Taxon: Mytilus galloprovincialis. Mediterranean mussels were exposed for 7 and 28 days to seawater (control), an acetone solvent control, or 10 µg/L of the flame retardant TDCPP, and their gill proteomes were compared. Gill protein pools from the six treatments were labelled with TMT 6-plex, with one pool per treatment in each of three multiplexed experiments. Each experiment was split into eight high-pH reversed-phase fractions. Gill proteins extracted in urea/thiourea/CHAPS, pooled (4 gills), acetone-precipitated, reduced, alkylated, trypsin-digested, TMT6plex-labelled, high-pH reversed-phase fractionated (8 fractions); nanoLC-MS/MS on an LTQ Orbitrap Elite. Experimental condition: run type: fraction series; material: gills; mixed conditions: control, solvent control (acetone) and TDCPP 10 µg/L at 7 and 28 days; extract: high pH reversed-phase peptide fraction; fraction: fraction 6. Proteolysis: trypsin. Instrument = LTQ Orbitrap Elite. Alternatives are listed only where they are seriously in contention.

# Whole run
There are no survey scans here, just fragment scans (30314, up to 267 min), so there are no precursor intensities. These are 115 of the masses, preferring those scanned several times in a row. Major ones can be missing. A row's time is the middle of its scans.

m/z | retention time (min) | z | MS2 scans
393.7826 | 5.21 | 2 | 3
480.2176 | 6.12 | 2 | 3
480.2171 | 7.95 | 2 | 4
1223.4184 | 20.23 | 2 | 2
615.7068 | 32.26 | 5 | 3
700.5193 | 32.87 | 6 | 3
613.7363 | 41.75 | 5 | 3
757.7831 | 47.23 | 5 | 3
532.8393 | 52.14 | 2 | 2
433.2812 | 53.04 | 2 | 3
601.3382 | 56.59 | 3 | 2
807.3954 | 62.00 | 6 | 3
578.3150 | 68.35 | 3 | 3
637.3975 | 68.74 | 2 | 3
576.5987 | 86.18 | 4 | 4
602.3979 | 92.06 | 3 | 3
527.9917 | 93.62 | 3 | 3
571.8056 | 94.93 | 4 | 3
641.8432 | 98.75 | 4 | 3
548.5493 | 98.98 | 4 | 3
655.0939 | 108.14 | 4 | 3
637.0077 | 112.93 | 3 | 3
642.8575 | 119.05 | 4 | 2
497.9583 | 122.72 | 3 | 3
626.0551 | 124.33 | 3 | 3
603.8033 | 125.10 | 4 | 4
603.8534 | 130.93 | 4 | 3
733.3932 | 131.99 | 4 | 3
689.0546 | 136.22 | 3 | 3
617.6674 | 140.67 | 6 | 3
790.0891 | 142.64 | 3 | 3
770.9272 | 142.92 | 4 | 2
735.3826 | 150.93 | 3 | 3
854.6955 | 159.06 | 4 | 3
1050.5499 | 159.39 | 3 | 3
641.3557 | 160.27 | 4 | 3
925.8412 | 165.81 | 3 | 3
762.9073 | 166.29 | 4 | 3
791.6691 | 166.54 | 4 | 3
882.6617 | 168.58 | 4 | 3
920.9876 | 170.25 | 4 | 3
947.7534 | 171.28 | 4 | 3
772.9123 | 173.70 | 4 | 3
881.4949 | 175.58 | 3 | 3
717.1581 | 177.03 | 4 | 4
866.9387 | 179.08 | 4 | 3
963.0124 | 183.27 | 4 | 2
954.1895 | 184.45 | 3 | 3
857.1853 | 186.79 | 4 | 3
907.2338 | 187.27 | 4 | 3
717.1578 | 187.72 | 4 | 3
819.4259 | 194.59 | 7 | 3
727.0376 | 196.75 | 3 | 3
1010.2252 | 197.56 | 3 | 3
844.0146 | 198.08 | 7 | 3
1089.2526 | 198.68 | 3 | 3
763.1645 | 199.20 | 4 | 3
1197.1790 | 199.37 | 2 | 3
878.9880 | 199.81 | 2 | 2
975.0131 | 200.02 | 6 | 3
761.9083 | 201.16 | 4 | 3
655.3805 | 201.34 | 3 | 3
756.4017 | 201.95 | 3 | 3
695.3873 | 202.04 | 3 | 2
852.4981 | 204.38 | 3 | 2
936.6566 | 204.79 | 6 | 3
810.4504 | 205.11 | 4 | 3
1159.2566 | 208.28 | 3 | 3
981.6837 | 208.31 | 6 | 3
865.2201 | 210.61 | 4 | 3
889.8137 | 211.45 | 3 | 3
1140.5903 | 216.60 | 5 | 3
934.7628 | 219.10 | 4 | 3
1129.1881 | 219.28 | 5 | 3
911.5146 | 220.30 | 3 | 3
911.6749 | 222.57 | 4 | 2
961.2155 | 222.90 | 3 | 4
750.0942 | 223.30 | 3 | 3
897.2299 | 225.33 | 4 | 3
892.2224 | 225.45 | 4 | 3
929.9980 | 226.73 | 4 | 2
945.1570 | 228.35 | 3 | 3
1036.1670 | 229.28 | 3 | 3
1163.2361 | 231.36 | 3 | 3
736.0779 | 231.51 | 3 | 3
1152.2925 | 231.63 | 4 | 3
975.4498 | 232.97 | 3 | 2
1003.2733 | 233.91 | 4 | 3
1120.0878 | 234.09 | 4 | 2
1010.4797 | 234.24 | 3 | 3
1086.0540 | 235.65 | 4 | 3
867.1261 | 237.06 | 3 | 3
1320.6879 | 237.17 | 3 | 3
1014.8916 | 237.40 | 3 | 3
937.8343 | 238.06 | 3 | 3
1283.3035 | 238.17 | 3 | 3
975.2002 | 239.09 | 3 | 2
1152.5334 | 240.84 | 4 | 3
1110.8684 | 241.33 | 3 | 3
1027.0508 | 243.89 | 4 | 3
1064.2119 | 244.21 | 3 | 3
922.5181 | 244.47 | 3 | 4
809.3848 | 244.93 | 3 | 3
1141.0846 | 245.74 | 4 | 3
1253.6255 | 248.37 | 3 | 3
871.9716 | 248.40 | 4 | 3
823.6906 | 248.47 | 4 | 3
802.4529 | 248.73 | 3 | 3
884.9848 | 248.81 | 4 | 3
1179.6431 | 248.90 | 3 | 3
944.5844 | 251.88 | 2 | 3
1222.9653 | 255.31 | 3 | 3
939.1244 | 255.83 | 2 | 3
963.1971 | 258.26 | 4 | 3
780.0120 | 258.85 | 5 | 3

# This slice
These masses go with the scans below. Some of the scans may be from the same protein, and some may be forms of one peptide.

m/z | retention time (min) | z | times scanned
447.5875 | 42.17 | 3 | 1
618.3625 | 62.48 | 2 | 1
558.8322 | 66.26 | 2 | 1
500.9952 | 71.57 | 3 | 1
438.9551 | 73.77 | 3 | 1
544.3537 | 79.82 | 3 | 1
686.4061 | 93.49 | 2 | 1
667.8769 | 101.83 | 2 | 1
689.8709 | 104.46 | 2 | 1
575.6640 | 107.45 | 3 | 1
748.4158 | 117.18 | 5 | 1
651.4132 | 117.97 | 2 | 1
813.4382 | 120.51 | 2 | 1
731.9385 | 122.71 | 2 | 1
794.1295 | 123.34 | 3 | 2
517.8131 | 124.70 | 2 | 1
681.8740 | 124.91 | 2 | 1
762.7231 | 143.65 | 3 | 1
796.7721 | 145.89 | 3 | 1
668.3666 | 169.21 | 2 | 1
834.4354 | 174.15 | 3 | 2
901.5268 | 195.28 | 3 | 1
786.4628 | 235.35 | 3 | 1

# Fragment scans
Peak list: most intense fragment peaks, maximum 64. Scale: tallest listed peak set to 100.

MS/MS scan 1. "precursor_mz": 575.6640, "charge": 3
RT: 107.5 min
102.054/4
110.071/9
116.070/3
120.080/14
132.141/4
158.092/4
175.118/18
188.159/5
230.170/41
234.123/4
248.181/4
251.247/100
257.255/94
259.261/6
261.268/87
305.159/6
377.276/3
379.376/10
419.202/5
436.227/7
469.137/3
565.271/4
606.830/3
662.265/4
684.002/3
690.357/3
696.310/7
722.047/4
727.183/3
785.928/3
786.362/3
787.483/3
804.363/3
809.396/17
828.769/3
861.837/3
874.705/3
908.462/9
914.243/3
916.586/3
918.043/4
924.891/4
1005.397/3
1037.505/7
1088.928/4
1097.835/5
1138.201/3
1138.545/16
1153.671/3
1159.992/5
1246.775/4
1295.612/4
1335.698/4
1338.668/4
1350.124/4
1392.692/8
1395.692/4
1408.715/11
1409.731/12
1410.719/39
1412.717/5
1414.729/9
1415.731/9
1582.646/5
Top hit: [TMT6plex]-K[TMT6plex]TEVLMENFR
Certainty: very strong, 99%
Source protein: RuvB-like helicase (MGAL_10B093938, A0A8B6CPS6)
Assignments: 102.054 -> imm. E; 120.080 -> imm. F; 158.092 -> y1-NH3+; 175.118 -> y1+; 230.170 -> whole tag; 305.159 -> y2-NH3+; 419.202 -> y3-NH3+; 436.227 -> y3+; 565.271 -> y4+; 696.310 -> y5+; 809.396 -> y6+; 908.462 -> y7+; 916.586 -> b4+; 1037.505 -> y8+; 1138.545 -> y9+

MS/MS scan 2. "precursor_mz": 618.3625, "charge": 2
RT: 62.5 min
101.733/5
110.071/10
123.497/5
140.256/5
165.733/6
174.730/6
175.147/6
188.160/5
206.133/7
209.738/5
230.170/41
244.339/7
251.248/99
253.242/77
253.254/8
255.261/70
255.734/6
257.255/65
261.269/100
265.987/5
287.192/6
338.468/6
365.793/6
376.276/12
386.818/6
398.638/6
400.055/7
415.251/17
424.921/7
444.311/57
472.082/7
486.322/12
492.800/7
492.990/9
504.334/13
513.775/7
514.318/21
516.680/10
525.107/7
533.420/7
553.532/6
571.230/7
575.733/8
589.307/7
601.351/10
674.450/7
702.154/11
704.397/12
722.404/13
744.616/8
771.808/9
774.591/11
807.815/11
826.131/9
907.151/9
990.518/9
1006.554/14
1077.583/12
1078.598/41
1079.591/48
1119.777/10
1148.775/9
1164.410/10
Top hit: [TMT6plex]-GQVSMQK[TMT6plex]
Certainty: strong, 90%
Source protein: Microfibrillar-associated protein 1 (MGAL_10B084174, A0A8B6GF71)
Assignments: 230.170 -> whole tag; 287.192 -> b1+; 376.276 -> y1+; 415.251 -> b2+; 486.322 -> a3+; 504.334 -> y2+; 514.318 -> b3+; 601.351 -> b4+; 704.397 -> y4-H2O+; 722.404 -> y4+

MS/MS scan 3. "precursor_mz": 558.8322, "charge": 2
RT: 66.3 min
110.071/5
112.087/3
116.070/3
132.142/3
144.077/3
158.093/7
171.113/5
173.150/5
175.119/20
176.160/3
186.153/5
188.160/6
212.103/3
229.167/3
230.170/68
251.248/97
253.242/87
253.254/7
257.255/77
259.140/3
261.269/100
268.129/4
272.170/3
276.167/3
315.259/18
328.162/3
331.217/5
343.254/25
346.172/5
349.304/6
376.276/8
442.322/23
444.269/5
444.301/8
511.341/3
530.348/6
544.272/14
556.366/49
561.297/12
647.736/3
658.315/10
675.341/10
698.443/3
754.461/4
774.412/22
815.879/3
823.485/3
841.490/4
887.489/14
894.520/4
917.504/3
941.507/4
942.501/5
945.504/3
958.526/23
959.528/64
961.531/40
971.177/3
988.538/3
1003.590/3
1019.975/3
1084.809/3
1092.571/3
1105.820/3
Top hit: [TMT6plex]-LVNPTSTR
Certainty: very strong, 99%
Source protein: Src 1 kinase-associated phosphoprotein (AM593_07122, A0A409V6L2)
Assignments: 112.087 -> imm. R-NH3; 158.093 -> y1-NH3+; 175.119 -> y1+; 230.170 -> whole tag; 259.140 -> y2-NH3+; 276.167 -> y2+; 315.259 -> a1+; 343.254 -> b1+; 346.172 -> y3-NH3+; 442.322 -> b2+; 544.272 -> y5-NH3+; 556.366 -> b3+; 561.297 -> y5+; 658.315 -> y6-NH3+; 675.341 -> y6+; 754.461 -> b5+; 774.412 -> y7+; 823.485 -> b6-H2O+; 841.490 -> b6+

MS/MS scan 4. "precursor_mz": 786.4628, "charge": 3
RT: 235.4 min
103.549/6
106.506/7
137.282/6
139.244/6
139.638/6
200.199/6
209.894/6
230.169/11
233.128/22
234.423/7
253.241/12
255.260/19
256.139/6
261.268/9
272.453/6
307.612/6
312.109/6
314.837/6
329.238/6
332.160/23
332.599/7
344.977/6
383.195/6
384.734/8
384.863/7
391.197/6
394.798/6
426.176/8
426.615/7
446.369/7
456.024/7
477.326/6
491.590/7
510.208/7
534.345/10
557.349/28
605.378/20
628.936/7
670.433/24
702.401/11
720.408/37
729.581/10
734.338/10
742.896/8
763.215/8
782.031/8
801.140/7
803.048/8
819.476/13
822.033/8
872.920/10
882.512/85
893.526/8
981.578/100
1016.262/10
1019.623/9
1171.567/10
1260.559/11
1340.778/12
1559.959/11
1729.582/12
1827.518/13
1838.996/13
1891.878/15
Top hit: [TMT6plex]-VLDLPDVPYALLVDAGTK[TMT6plex]
Certainty: very strong, 99%
Source protein: Aspartate beta-hydroxylase (MGAL_10B069018, A0A8B6BDF7)
Assignments: 230.169 -> whole tag; 329.238 -> b1+; 332.160 -> int. PYA; 477.326 -> y2+; 534.345 -> y3+; 557.349 -> b3+; 605.378 -> y4+; 670.433 -> b4+; 702.401 -> y5-H2O+; 720.408 -> y5+; 819.476 -> y6+; 882.512 -> b6+; 981.578 -> b7+

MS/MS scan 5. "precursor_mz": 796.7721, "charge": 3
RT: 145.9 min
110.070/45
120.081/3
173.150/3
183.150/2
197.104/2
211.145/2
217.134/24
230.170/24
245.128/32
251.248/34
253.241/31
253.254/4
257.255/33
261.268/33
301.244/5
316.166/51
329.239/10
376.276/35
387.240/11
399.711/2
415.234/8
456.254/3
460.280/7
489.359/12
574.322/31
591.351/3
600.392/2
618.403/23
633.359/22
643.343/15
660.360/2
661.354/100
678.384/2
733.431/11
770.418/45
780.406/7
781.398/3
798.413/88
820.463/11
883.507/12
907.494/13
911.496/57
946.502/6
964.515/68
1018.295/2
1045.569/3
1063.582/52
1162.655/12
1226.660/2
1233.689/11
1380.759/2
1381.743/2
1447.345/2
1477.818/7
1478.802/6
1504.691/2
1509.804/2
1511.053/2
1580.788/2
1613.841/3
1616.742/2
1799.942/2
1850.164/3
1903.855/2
Top hit: [TMT6plex]-VMNSHLPFAVVGSSDEIK[TMT6plex]
Certainty: very strong, 99%
Source protein: Septin (MGAL_10B044968, A0A8B6BFN0)
Assignments: 110.070 -> imm. H; 120.081 -> imm. F; 183.150 -> int. LP-CO; 211.145 -> int. LP; 217.134 -> int. PF-CO; 230.170 -> whole tag; 245.128 -> int. PF; 301.244 -> a1+; 316.166 -> int. PFA; 329.239 -> b1+; 376.276 -> y1+; 399.711 -> b5++; 415.234 -> int. PFAV; 456.254 -> b6++; 460.280 -> b2+; 489.359 -> y2+; 574.322 -> b3+; 600.392 -> y3-H2O+; 618.403 -> y3+; 633.359 -> a4+; 643.343 -> b4-H2O+; 661.354 -> b4+; 733.431 -> y4+; 770.418 -> a5+; 780.406 -> b5-H2O+; 798.413 -> b5+; 820.463 -> y5+; 883.507 -> a6+; 907.494 -> y6+; 911.496 -> b6+; 946.502 -> y7-H2O+; 964.515 -> y7+; 1045.569 -> y8-H2O+; 1063.582 -> y8+; 1162.655 -> y9+; 1226.660 -> b9+; 1233.689 -> y10+; 1380.759 -> y11+; 1477.818 -> y12+

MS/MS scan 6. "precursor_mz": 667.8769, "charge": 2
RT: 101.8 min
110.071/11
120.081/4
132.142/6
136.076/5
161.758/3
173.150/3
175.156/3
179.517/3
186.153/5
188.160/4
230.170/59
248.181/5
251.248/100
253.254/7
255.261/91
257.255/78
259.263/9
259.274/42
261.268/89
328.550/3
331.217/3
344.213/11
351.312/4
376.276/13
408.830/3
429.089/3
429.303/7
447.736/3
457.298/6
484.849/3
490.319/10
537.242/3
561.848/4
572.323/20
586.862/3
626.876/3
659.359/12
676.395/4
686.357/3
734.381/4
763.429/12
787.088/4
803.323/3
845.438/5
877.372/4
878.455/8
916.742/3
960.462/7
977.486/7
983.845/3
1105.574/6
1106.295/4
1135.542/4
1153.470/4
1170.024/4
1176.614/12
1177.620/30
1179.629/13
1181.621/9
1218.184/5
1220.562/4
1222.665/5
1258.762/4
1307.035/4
Top hit: [TMT6plex]-NLDSWNK[TMT6plex]
Certainty: strong, 90%
Source protein: Dynein axonemal heavy chain 7 (MGAL_10B016039, A0A8B6FCI2)
Assignments: 230.170 -> whole tag; 344.213 -> b1+; 376.276 -> y1+; 429.303 -> a2+; 457.298 -> b2+; 490.319 -> y2+; 572.323 -> b3+; 659.359 -> b4+; 676.395 -> y3+; 763.429 -> y4+; 845.438 -> b5+; 878.455 -> y5+

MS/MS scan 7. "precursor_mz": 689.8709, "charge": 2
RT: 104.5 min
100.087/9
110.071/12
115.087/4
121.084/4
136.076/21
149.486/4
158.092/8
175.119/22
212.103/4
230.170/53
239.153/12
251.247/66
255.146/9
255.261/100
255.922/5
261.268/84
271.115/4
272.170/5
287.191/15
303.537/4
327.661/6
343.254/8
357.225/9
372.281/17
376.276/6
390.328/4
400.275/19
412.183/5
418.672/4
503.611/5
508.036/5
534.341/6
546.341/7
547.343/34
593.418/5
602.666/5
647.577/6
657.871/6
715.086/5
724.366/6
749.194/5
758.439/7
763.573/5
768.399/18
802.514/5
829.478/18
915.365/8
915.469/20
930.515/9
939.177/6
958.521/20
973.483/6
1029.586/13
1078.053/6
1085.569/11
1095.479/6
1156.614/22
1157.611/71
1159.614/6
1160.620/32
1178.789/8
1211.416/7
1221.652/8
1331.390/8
Top hit: [TMT6plex]-GIFPNAEVM[Oxidation]R
Certainty: very strong, 99%
Source protein: Poly [ADP-ribose] polymerase (MGAL_10B083871, A0A8B6CDI4)
Assignments: 158.092 -> y1-NH3+; 175.119 -> y1+; 230.170 -> whole tag; 287.191 -> b1+; 357.225 -> y3-CH4SO+; 372.281 -> a2+; 400.275 -> b2+; 547.343 -> b3+; 657.871 -> prec-CH4SO++; 758.439 -> b5+; 768.399 -> y7-CH4SO+; 829.478 -> b6+; 915.469 -> y8-CH4SO+; 958.521 -> b7+

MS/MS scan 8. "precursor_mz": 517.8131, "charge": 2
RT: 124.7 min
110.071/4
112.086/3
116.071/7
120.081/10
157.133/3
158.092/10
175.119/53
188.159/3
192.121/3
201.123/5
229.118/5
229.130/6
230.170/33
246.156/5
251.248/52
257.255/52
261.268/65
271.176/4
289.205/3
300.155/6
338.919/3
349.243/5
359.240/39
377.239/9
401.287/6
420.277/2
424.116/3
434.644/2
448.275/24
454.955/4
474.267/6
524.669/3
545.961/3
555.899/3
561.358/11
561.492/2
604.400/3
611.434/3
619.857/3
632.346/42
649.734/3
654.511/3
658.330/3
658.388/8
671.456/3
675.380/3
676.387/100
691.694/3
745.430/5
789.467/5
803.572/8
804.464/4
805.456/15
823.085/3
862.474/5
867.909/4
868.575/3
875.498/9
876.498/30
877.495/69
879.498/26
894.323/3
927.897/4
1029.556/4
Top hit: [TMT6plex]-FAIDIAR
Certainty: very strong, 98%
Source protein: Integrin-linked kinase (MGAL_10B056091, A0A8B6DHU9)
Assignments: 112.086 -> imm. R-NH3; 120.081 -> imm. F; 158.092 -> y1-NH3+; 175.119 -> y1+; 229.130 -> y2-NH3+; 230.170 -> whole tag; 246.156 -> y2+; 300.155 -> int. AID; 349.243 -> a1+; 359.240 -> y3+; 377.239 -> b1+; 420.277 -> a2+; 448.275 -> b2+; 474.267 -> y4+; 561.358 -> b3+; 658.388 -> y6+; 676.387 -> b4+; 789.467 -> b5+

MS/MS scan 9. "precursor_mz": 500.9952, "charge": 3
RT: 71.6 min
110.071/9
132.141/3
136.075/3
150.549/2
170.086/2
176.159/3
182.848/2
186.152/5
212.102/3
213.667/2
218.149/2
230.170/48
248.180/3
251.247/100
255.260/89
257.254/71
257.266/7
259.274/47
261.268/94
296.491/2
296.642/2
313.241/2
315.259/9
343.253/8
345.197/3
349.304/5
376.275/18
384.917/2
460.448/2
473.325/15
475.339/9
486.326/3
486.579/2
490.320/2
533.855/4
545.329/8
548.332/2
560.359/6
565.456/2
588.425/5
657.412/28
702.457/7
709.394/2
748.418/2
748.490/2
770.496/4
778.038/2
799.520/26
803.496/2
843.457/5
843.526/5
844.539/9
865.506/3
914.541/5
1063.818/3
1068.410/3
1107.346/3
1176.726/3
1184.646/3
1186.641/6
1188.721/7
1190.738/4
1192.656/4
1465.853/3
Top hit: [TMT6plex]-K[TMT6plex]DPNLVK[TMT6plex]
Certainty: strong, 85%
Source protein: Peptidase S54 rhomboid domain-containing protein (MGAL_10B089601, A0A8B6CKT6)
Assignments: 230.170 -> whole tag; 376.275 -> y1+; 475.339 -> y2+; 588.425 -> y3+; 702.457 -> b2+; 799.520 -> b3+; 914.541 -> y6+

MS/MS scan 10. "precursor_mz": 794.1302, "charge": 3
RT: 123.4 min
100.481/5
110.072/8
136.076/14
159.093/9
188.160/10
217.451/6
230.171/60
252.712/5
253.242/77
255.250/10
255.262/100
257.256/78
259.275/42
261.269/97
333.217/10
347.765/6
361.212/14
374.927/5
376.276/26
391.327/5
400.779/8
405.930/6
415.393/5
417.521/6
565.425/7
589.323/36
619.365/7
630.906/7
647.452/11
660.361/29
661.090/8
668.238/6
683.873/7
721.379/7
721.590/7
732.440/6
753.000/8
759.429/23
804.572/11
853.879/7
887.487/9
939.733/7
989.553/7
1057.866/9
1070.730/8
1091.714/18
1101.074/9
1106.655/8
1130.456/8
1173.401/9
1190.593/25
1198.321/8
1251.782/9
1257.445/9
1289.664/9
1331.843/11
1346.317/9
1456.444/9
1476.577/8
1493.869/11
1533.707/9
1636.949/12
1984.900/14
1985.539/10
Top hit: [TMT6plex]-MIDAVQTSDVTSVAK[TMT6plex]K[TMT6plex]
Certainty: very strong, 99%
Source protein: Ubiquinol-cytochrome c reductase core subunit 2 (MGAL_10B022994, A0A8B6BL03)
Assignments: 230.171 -> whole tag; 333.217 -> a1+; 361.212 -> b1+; 376.276 -> y1+; 589.323 -> b3+; 660.361 -> b4+; 759.429 -> b5+; 804.572 -> y3+; 887.487 -> b6+; 1091.714 -> y6+; 1190.593 -> b9+; 1289.664 -> b10+

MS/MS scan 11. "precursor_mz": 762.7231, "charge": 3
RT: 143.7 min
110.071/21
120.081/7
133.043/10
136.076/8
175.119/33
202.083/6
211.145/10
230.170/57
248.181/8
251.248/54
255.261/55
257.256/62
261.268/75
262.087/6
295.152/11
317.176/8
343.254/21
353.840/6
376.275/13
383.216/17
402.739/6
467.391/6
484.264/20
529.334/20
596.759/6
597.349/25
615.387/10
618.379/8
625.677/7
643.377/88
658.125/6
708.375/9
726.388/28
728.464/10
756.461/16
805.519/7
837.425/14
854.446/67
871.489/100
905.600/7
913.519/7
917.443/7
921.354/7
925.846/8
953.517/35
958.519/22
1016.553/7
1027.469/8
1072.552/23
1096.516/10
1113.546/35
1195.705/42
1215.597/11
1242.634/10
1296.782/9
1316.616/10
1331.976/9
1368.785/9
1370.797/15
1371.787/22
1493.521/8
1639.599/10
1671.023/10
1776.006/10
Top hit: [TMT6plex]-LWNLDSNTC[Carbamidomethyl]VQEITAHR
Certainty: very strong, 99%
Source protein: Striatin 1/3/4 (MGAL_10B040147, A0A8B6GH05)
Assignments: 110.071 -> imm. H; 133.043 -> imm. C(cam); 175.119 -> y1+; 202.083 -> int. SN; 230.170 -> whole tag; 262.087 -> int. TC[Carbamidomethyl]; 295.152 -> y2-NH3+; 343.254 -> b1+; 383.216 -> y3+; 484.264 -> y4+; 529.334 -> b2+; 597.349 -> y5+; 615.387 -> a3+; 643.377 -> b3+; 708.375 -> y6-H2O+; 726.388 -> y6+; 728.464 -> a4+; 756.461 -> b4+; 837.425 -> y7-NH3+; 854.446 -> y7+; 871.489 -> b5+; 953.517 -> y8+; 958.519 -> b6+; 1072.552 -> b7+; 1096.516 -> y9-NH3+; 1113.546 -> y9+; 1316.616 -> b9-NH3+

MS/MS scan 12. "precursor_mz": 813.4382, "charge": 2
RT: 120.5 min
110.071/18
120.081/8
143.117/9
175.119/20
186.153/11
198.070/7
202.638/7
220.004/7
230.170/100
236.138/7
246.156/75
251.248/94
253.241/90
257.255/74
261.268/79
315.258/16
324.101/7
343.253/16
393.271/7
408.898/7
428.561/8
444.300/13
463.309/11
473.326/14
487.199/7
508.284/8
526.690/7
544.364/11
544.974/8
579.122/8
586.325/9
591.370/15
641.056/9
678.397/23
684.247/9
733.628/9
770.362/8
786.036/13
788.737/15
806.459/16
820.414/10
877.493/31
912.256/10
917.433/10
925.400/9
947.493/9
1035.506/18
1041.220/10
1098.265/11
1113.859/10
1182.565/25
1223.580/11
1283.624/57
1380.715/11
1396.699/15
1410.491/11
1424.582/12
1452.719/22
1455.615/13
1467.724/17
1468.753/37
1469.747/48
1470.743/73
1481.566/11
Top hit: [TMT6plex]-ITFSQAISTSDAR
Certainty: very strong, 99%
Source protein: Dynein axonemal heavy chain 7 (MGAL_10B016039, A0A8B6FCI2)
Assignments: 120.081 -> imm. F; 175.119 -> y1+; 230.170 -> whole tag; 246.156 -> y2+; 315.258 -> a1+; 343.253 -> b1+; 444.300 -> b2+; 591.370 -> b3+; 678.397 -> b4+; 806.459 -> b5+; 820.414 -> y8+; 877.493 -> b6+; 1035.506 -> y10+; 1182.565 -> y11+; 1283.624 -> y12+; 1380.715 -> b11+

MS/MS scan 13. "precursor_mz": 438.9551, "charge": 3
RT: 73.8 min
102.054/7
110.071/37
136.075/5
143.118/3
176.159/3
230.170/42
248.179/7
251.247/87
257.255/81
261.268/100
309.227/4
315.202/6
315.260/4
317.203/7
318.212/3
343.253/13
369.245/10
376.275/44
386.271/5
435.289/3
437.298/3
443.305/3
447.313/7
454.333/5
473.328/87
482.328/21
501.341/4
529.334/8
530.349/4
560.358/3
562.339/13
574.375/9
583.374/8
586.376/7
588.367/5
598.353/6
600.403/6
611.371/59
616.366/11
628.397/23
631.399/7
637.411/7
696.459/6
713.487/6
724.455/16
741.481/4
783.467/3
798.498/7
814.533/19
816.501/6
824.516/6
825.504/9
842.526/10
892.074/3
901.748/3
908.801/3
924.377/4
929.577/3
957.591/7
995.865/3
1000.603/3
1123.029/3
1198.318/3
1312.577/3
Top hit: [TMT6plex]-RIEITPK[TMT6plex]
Certainty: very strong, 99%
Source protein: Beta'-coat protein (MGAL_10B047961, A0A8B6CNW7)
Assignments: 102.054 -> imm. E; 230.170 -> whole tag; 376.275 -> y1+; 386.271 -> b1+; 473.328 -> y2+; 482.328 -> b2-NH3+; 574.375 -> y3+; 600.403 -> a3+; 611.371 -> b3-NH3+; 628.397 -> b3+; 713.487 -> a4+; 724.455 -> b4-NH3+; 741.481 -> b4+; 798.498 -> y5-H2O+; 814.533 -> a5+; 816.501 -> y5+; 824.516 -> b5-H2O+; 825.504 -> b5-NH3+; 842.526 -> b5+; 929.577 -> y6+

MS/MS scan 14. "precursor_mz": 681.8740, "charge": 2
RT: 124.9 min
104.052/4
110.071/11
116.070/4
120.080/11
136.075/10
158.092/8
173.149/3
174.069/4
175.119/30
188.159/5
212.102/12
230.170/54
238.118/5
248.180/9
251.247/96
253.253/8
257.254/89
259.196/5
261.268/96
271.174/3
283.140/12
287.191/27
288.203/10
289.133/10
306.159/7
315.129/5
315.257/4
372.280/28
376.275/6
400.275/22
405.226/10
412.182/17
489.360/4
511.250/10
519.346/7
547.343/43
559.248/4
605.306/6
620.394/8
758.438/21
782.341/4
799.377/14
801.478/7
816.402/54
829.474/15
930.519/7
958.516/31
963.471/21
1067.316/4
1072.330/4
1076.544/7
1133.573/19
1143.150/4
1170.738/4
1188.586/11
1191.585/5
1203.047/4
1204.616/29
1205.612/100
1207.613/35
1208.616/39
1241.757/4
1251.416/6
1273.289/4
Compared with scan 7, the neutral mass is about 15.99 Da lighter. Recurring here: scan 7's b1+, b2+, b3+, b5+, b6+, b7+ and y1+.
Top hit: [TMT6plex]-GIFPNAEVMR
Certainty: very strong, 99%
Source protein: Poly [ADP-ribose] polymerase (MGAL_10B083871, A0A8B6CDI4)
Assignments: 104.052 -> imm. M; 120.080 -> imm. F; 158.092 -> y1-NH3+; 175.119 -> y1+; 230.170 -> whole tag; 259.196 -> a1+; 283.140 -> int. PNA; 287.191 -> b1+; 289.133 -> y2-NH3+; 306.159 -> y2+; 315.129 -> int. NAE; 372.280 -> a2+; 400.275 -> b2+; 405.226 -> y3+; 412.182 -> int. PNAE; 511.250 -> int. PNAEV; 519.346 -> a3+; 547.343 -> b3+; 605.306 -> y5+; 758.438 -> b5+; 799.377 -> y7-NH3+; 801.478 -> a6+; 816.402 -> y7+; 829.474 -> b6+; 930.519 -> a7+; 958.516 -> b7+; 963.471 -> y8+; 1076.544 -> y9+

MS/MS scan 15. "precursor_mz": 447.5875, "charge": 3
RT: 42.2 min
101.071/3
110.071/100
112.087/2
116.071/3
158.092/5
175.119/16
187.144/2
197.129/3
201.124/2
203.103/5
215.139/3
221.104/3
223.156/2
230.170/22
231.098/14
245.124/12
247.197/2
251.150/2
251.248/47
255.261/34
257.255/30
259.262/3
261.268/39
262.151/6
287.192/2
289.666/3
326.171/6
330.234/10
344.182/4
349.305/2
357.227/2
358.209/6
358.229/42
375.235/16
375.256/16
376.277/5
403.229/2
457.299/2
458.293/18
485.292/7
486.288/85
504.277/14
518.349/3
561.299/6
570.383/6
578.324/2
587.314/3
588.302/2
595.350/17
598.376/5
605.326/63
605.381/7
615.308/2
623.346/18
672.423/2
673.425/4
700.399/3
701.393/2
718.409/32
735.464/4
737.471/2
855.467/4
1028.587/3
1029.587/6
Top hit: [TMT6plex]-QQHLTELSR
Certainty: very strong, 99%
Source protein: Septin (MGAL_10B044968, A0A8B6BFN0)
Assignments: 101.071 -> imm. Q; 110.071 -> imm. H; 112.087 -> imm. R-NH3; 158.092 -> y1-NH3+; 175.119 -> y1+; 187.144 -> int. LT-CO; 197.129 -> int. LT-H2O; 201.124 -> int. LS; 203.103 -> int. TE-CO; 215.139 -> int. LT; 223.156 -> int. HL-CO; 230.170 -> whole tag; 231.098 -> int. TE; 245.124 -> y2-NH3+; 251.150 -> int. HL; 262.151 -> y2+; 326.171 -> int. LTE-H2O; 330.234 -> a1+; 344.182 -> int. LTE; 357.227 -> y3-H2O+; 358.209 -> y3-NH3+; 358.229 -> b1+; 375.235 -> y3+; 458.293 -> a2+; 486.288 -> b2+; 504.277 -> y4+; 587.314 -> y5-H2O+; 588.302 -> y5-NH3+; 595.350 -> a3+; 605.326 -> y5+; 623.346 -> b3+; 700.399 -> y6-H2O+; 718.409 -> y6+; 855.467 -> y7+

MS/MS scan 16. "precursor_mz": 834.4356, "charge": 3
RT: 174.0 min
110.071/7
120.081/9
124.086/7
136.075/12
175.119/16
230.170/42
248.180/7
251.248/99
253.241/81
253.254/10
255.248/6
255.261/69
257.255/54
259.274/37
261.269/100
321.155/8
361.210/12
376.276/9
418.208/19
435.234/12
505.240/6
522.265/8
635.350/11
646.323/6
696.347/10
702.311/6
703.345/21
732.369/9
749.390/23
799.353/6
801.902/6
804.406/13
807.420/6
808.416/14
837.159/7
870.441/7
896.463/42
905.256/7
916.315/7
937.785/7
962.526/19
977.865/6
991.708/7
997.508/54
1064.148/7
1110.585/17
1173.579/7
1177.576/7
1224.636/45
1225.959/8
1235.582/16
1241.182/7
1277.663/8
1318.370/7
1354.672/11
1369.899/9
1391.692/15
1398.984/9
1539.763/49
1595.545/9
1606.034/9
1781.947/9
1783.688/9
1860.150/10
Top hit: [TMT6plex]-MK[TMT6plex]EDWENITFNLSPYR
Certainty: very strong, 99%
Source protein: Dynein axonemal heavy chain 7 (MGAL_10B016039, A0A8B6FCI2)
Assignments: 120.081 -> imm. F; 136.075 -> imm. Y; 175.119 -> y1+; 230.170 -> whole tag; 321.155 -> y2-NH3+; 361.210 -> b1+; 418.208 -> y3-NH3+; 435.234 -> y3+; 505.240 -> y4-NH3+; 522.265 -> y4+; 635.350 -> y5+; 696.347 -> b7++; 732.369 -> y6-NH3+; 749.390 -> y6+; 896.463 -> y7+; 962.526 -> b4+; 997.508 -> y8+; 1110.585 -> y9+; 1224.636 -> y10+; 1277.663 -> b6+; 1391.692 -> b7+; 1539.763 -> y12+

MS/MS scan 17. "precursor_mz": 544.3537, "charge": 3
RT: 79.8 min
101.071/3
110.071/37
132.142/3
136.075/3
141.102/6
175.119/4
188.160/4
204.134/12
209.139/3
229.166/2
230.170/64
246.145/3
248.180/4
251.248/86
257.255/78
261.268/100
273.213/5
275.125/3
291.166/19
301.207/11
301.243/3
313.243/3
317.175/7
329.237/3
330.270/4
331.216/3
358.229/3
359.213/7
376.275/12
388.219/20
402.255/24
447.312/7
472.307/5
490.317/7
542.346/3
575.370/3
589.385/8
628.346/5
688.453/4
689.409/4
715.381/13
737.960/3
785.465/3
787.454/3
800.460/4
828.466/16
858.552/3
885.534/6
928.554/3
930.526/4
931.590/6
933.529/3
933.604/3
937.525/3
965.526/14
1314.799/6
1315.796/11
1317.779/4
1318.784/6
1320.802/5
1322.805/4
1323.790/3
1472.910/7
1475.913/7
Top hit: [TMT6plex]-EINK[TMT6plex]VVNK[TMT6plex]
Certainty: strong, 90%
Source protein: RuvB-like helicase (MGAL_10B093938, A0A8B6CPS6)
Assignments: 230.170 -> whole tag; 331.216 -> a1+; 359.213 -> b1+; 376.275 -> y1+; 472.307 -> b4++; 490.317 -> y2+; 589.385 -> y3+; 688.453 -> y4+

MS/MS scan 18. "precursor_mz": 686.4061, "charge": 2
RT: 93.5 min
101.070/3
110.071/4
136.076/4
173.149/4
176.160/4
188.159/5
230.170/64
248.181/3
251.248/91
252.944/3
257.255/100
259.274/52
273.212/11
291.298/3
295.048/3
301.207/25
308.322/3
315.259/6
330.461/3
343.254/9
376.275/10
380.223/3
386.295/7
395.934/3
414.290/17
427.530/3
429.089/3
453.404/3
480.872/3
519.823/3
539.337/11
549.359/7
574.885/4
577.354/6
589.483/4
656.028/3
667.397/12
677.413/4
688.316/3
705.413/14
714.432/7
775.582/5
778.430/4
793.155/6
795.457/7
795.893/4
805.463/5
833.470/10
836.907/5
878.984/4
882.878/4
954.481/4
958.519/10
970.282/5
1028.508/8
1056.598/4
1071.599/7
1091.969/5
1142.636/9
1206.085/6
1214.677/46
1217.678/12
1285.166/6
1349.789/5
Top hit: [TMT6plex]-ALYQQYK[TMT6plex]
Certainty: very strong, 99%
Source protein: Poly [ADP-ribose] polymerase (AM593_02229, A0A3L5TUW0)
Assignments: 101.070 -> imm. Q; 136.076 -> imm. Y; 230.170 -> whole tag; 273.212 -> a1+; 301.207 -> b1+; 376.275 -> y1+; 386.295 -> a2+; 414.290 -> b2+; 539.337 -> y2+; 549.359 -> a3+; 577.354 -> b3+; 667.397 -> y3+; 677.413 -> a4+; 705.413 -> b4+; 778.430 -> y4-NH3+; 795.457 -> y4+; 833.470 -> b5+; 958.519 -> y5+; 1071.599 -> y6+

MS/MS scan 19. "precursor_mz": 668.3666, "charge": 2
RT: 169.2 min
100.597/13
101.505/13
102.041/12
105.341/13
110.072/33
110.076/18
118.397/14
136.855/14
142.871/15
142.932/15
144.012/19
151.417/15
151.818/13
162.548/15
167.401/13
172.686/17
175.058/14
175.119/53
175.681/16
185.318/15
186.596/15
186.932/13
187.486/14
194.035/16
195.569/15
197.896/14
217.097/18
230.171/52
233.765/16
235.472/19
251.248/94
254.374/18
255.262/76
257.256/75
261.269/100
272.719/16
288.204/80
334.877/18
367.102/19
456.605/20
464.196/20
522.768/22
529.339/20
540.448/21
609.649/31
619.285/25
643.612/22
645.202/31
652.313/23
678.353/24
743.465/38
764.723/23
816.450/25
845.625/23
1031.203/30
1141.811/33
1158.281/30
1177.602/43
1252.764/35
Top hit: [TMT6plex]-WLEQFDLR
Certainty: weak, 45%
Source protein: C2 domain-containing protein (MGAL_10B014932, A0A8B6E509), if the peptide is right
Assignments: 175.119 -> y1+; 230.171 -> whole tag; 288.204 -> y2+; 529.339 -> b2+; 678.353 -> y5+

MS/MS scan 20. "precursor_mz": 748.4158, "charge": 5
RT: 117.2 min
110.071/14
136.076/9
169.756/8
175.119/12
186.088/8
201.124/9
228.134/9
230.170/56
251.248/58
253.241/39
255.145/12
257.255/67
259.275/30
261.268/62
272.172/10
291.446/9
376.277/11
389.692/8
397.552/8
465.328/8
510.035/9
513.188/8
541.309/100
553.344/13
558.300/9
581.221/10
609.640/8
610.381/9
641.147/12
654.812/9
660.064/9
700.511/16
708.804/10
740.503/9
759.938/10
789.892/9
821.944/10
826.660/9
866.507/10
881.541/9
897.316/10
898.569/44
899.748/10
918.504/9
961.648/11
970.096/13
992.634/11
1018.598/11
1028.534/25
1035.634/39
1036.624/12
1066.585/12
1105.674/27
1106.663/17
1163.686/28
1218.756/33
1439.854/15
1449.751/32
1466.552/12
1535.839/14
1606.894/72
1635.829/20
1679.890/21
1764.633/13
Top hit: [TMT6plex]-K[TMT6plex]IYQNIQDGSLDLNAAESGVQHK[TMT6plex]PATPR
Certainty: strong, 90%
Source protein: Ras-related protein Rab-14 (MGAL_10B031059, A0A8B6CUP7)
Assignments: 110.071 -> imm. H; 136.076 -> imm. Y; 175.119 -> y1+; 230.170 -> whole tag; 255.145 -> y2-NH3+; 272.172 -> y2+; 541.309 -> y5+; 553.344 -> b5++; 700.511 -> b2+; 759.938 -> b9++; 881.541 -> y6-NH3+; 898.569 -> y6+; 1018.598 -> y7-NH3+; 1035.634 -> y7+; 1066.585 -> b15++; 1105.674 -> b5+; 1163.686 -> y8+; 1218.756 -> b6+; 1535.839 -> y12+; 1606.894 -> y13+

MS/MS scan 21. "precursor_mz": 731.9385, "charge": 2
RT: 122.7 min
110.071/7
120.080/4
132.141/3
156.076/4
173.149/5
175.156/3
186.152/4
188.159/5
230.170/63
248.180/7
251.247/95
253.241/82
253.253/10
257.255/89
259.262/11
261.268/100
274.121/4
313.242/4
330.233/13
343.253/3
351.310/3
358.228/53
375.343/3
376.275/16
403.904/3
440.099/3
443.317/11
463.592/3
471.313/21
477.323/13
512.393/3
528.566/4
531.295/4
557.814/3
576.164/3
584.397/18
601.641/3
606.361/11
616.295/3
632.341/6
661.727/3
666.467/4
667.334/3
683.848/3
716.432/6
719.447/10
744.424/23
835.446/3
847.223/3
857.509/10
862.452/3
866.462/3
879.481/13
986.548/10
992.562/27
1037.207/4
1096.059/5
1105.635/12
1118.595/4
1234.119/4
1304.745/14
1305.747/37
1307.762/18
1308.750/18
Top hit: [TMT6plex]-QILC[Carbamidomethyl]LETK[TMT6plex]
Certainty: strong, 95%
Source protein: Striatin 1/3/4 (MGAL_10B040147, A0A8B6GH05)
Assignments: 230.170 -> whole tag; 330.233 -> a1+; 358.228 -> b1+; 376.275 -> y1+; 443.317 -> a2+; 471.313 -> b2+; 477.323 -> y2+; 584.397 -> b3+; 606.361 -> y3+; 716.432 -> a4+; 719.447 -> y4+; 744.424 -> b4+; 857.509 -> b5+; 862.452 -> y5-NH3+; 879.481 -> y5+; 986.548 -> b6+; 992.562 -> y6+; 1105.635 -> y7+

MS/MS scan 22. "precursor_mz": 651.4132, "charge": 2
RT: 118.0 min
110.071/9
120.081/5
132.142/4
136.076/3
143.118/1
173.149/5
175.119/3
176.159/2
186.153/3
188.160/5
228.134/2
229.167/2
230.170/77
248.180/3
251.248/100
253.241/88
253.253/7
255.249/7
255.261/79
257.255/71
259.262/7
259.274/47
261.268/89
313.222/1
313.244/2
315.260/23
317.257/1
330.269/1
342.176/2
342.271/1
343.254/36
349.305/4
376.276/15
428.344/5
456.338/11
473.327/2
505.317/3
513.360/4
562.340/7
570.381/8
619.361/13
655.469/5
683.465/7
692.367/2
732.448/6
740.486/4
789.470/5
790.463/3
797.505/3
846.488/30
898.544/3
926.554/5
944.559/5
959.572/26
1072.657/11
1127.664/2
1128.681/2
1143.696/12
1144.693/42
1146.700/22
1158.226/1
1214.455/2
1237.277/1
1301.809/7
Top hit: [TMT6plex]-LIGGLGGEK[TMT6plex]
Certainty: very strong, 99%
Source protein: Dynein axonemal heavy chain 7 (MGAL_10B016039, A0A8B6FCI2)
Assignments: 228.134 -> int. IGG; 230.170 -> whole tag; 315.260 -> a1+; 343.254 -> b1+; 376.276 -> y1+; 428.344 -> a2+; 456.338 -> b2+; 505.317 -> y2+; 513.360 -> b3+; 562.340 -> y3+; 570.381 -> b4+; 619.361 -> y4+; 655.469 -> a5+; 683.465 -> b5+; 732.448 -> y5+; 740.486 -> b6+; 789.470 -> y6+; 797.505 -> b7+; 846.488 -> y7+; 926.554 -> b8+; 959.572 -> y8+

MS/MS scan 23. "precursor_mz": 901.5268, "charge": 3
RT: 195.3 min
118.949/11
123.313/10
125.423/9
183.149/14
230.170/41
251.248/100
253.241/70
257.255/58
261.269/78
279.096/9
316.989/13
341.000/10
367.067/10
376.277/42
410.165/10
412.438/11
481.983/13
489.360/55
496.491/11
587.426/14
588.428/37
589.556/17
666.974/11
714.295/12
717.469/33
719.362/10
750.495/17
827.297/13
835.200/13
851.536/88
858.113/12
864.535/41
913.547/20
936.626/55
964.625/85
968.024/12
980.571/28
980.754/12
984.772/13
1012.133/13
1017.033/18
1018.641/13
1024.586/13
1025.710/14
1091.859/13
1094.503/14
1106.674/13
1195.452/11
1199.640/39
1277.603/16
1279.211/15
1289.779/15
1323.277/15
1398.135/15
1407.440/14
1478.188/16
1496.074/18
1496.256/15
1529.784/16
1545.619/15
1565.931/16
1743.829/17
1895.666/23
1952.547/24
Top hit: [TMT6plex]-K[TMT6plex]YTIPIDTLGYDFEVLK[TMT6plex]
Certainty: very strong, 99%
Source protein: Dynein axonemal heavy chain 7 (MGAL_10B016039, A0A8B6FCI2)
Assignments: 230.170 -> whole tag; 376.277 -> y1+; 489.360 -> y2+; 587.426 -> b1+; 588.428 -> y3+; 717.469 -> y4+; 750.495 -> b2+; 851.536 -> b3+; 864.535 -> y5+; 936.626 -> a4+; 964.625 -> b4+; 968.024 -> y15-H2O++; 1199.640 -> y8+; 1289.779 -> b7+

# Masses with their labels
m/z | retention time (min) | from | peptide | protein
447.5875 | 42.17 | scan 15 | [TMT6plex]-QQHLTELSR | Septin (A0A8B6BFN0)
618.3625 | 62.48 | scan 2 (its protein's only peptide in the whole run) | [TMT6plex]-GQVSMQK[TMT6plex] | Microfibrillar-associated protein 1 (A0A8B6GF71) (rests on one peptide)
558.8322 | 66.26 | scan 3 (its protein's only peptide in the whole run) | [TMT6plex]-LVNPTSTR | Src 1 kinase-associated phosphoprotein (A0A409V6L2) (rests on one peptide)
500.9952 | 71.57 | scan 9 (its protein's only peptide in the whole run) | [TMT6plex]-K[TMT6plex]DPNLVK[TMT6plex] | Peptidase S54 rhomboid domain-containing protein (A0A8B6CKT6) (rests on one peptide)
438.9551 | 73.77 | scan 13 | [TMT6plex]-RIEITPK[TMT6plex] | Beta'-coat protein (A0A8B6CNW7)
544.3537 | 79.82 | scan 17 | [TMT6plex]-EINK[TMT6plex]VVNK[TMT6plex] | RuvB-like helicase (A0A8B6CPS6)
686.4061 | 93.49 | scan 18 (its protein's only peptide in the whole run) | [TMT6plex]-ALYQQYK[TMT6plex] | Poly [ADP-ribose] polymerase (A0A3L5TUW0) (rests on one peptide)
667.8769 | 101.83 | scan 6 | [TMT6plex]-NLDSWNK[TMT6plex] | Dynein axonemal heavy chain 7 (A0A8B6FCI2)
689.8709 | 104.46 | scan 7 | [TMT6plex]-GIFPNAEVM[Oxidation]R | Poly [ADP-ribose] polymerase (A0A8B6CDI4)
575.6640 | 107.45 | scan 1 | [TMT6plex]-K[TMT6plex]TEVLMENFR | RuvB-like helicase (A0A8B6CPS6)
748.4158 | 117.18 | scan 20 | [TMT6plex]-K[TMT6plex]IYQNIQDGSLDLNAAESGVQHK[TMT6plex]PATPR | Ras-related protein Rab-14 (A0A8B6CUP7)
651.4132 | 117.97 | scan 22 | [TMT6plex]-LIGGLGGEK[TMT6plex] | Dynein axonemal heavy chain 7 (A0A8B6FCI2)
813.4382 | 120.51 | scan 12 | [TMT6plex]-ITFSQAISTSDAR | Dynein axonemal heavy chain 7 (A0A8B6FCI2)
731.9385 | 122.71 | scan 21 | [TMT6plex]-QILC[Carbamidomethyl]LETK[TMT6plex] | Striatin 1/3/4 (A0A8B6GH05)
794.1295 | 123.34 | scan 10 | [TMT6plex]-MIDAVQTSDVTSVAK[TMT6plex]K[TMT6plex] | Ubiquinol-cytochrome c reductase core subunit 2 (A0A8B6BL03)
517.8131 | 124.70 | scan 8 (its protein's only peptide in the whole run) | [TMT6plex]-FAIDIAR | Integrin-linked kinase (A0A8B6DHU9) (rests on one peptide)
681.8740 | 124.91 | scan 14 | [TMT6plex]-GIFPNAEVMR | Poly [ADP-ribose] polymerase (A0A8B6CDI4)
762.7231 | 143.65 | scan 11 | [TMT6plex]-LWNLDSNTC[Carbamidomethyl]VQEITAHR | Striatin 1/3/4 (A0A8B6GH05)
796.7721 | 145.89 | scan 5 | [TMT6plex]-VMNSHLPFAVVGSSDEIK[TMT6plex] | Septin (A0A8B6BFN0)
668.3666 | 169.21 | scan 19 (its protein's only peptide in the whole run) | [TMT6plex]-WLEQFDLR (only a guess) | C2 domain-containing protein (A0A8B6E509), if the peptide is right (rests on one peptide)
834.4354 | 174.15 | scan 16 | [TMT6plex]-MK[TMT6plex]EDWENITFNLSPYR | Dynein axonemal heavy chain 7 (A0A8B6FCI2)
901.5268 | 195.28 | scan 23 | [TMT6plex]-K[TMT6plex]YTIPIDTLGYDFEVLK[TMT6plex] | Dynein axonemal heavy chain 7 (A0A8B6FCI2)
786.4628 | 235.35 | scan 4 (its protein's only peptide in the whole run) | [TMT6plex]-VLDLPDVPYALLVDAGTK[TMT6plex] | Aspartate beta-hydroxylase (A0A8B6BDF7) (rests on one peptide)

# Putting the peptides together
- Scans 1 and 17: 2 peptides of RuvB-like helicase (MGAL_10B093938, A0A8B6CPS6). These scans cover residues 108-117 and 278-285 of its 456 residues.
- Scans 5 and 15: 2 peptides of Septin (MGAL_10B044968, A0A8B6BFN0). These scans cover residues 237-254 and 334-342 of its 421 residues.
- Scans 6, 12, 16, 22 and 23: 5 peptides of Dynein axonemal heavy chain 7 (MGAL_10B016039, A0A8B6FCI2). These scans cover residues 895-910, 1112-1124, 2859-2867, 3331-3337 and 3876-3892 of its 4006 residues.
- Scans 11 and 21: 2 peptides of Striatin 1/3/4 (MGAL_10B040147, A0A8B6GH05). These scans cover residues 662-669 and 745-761 of its 793 residues.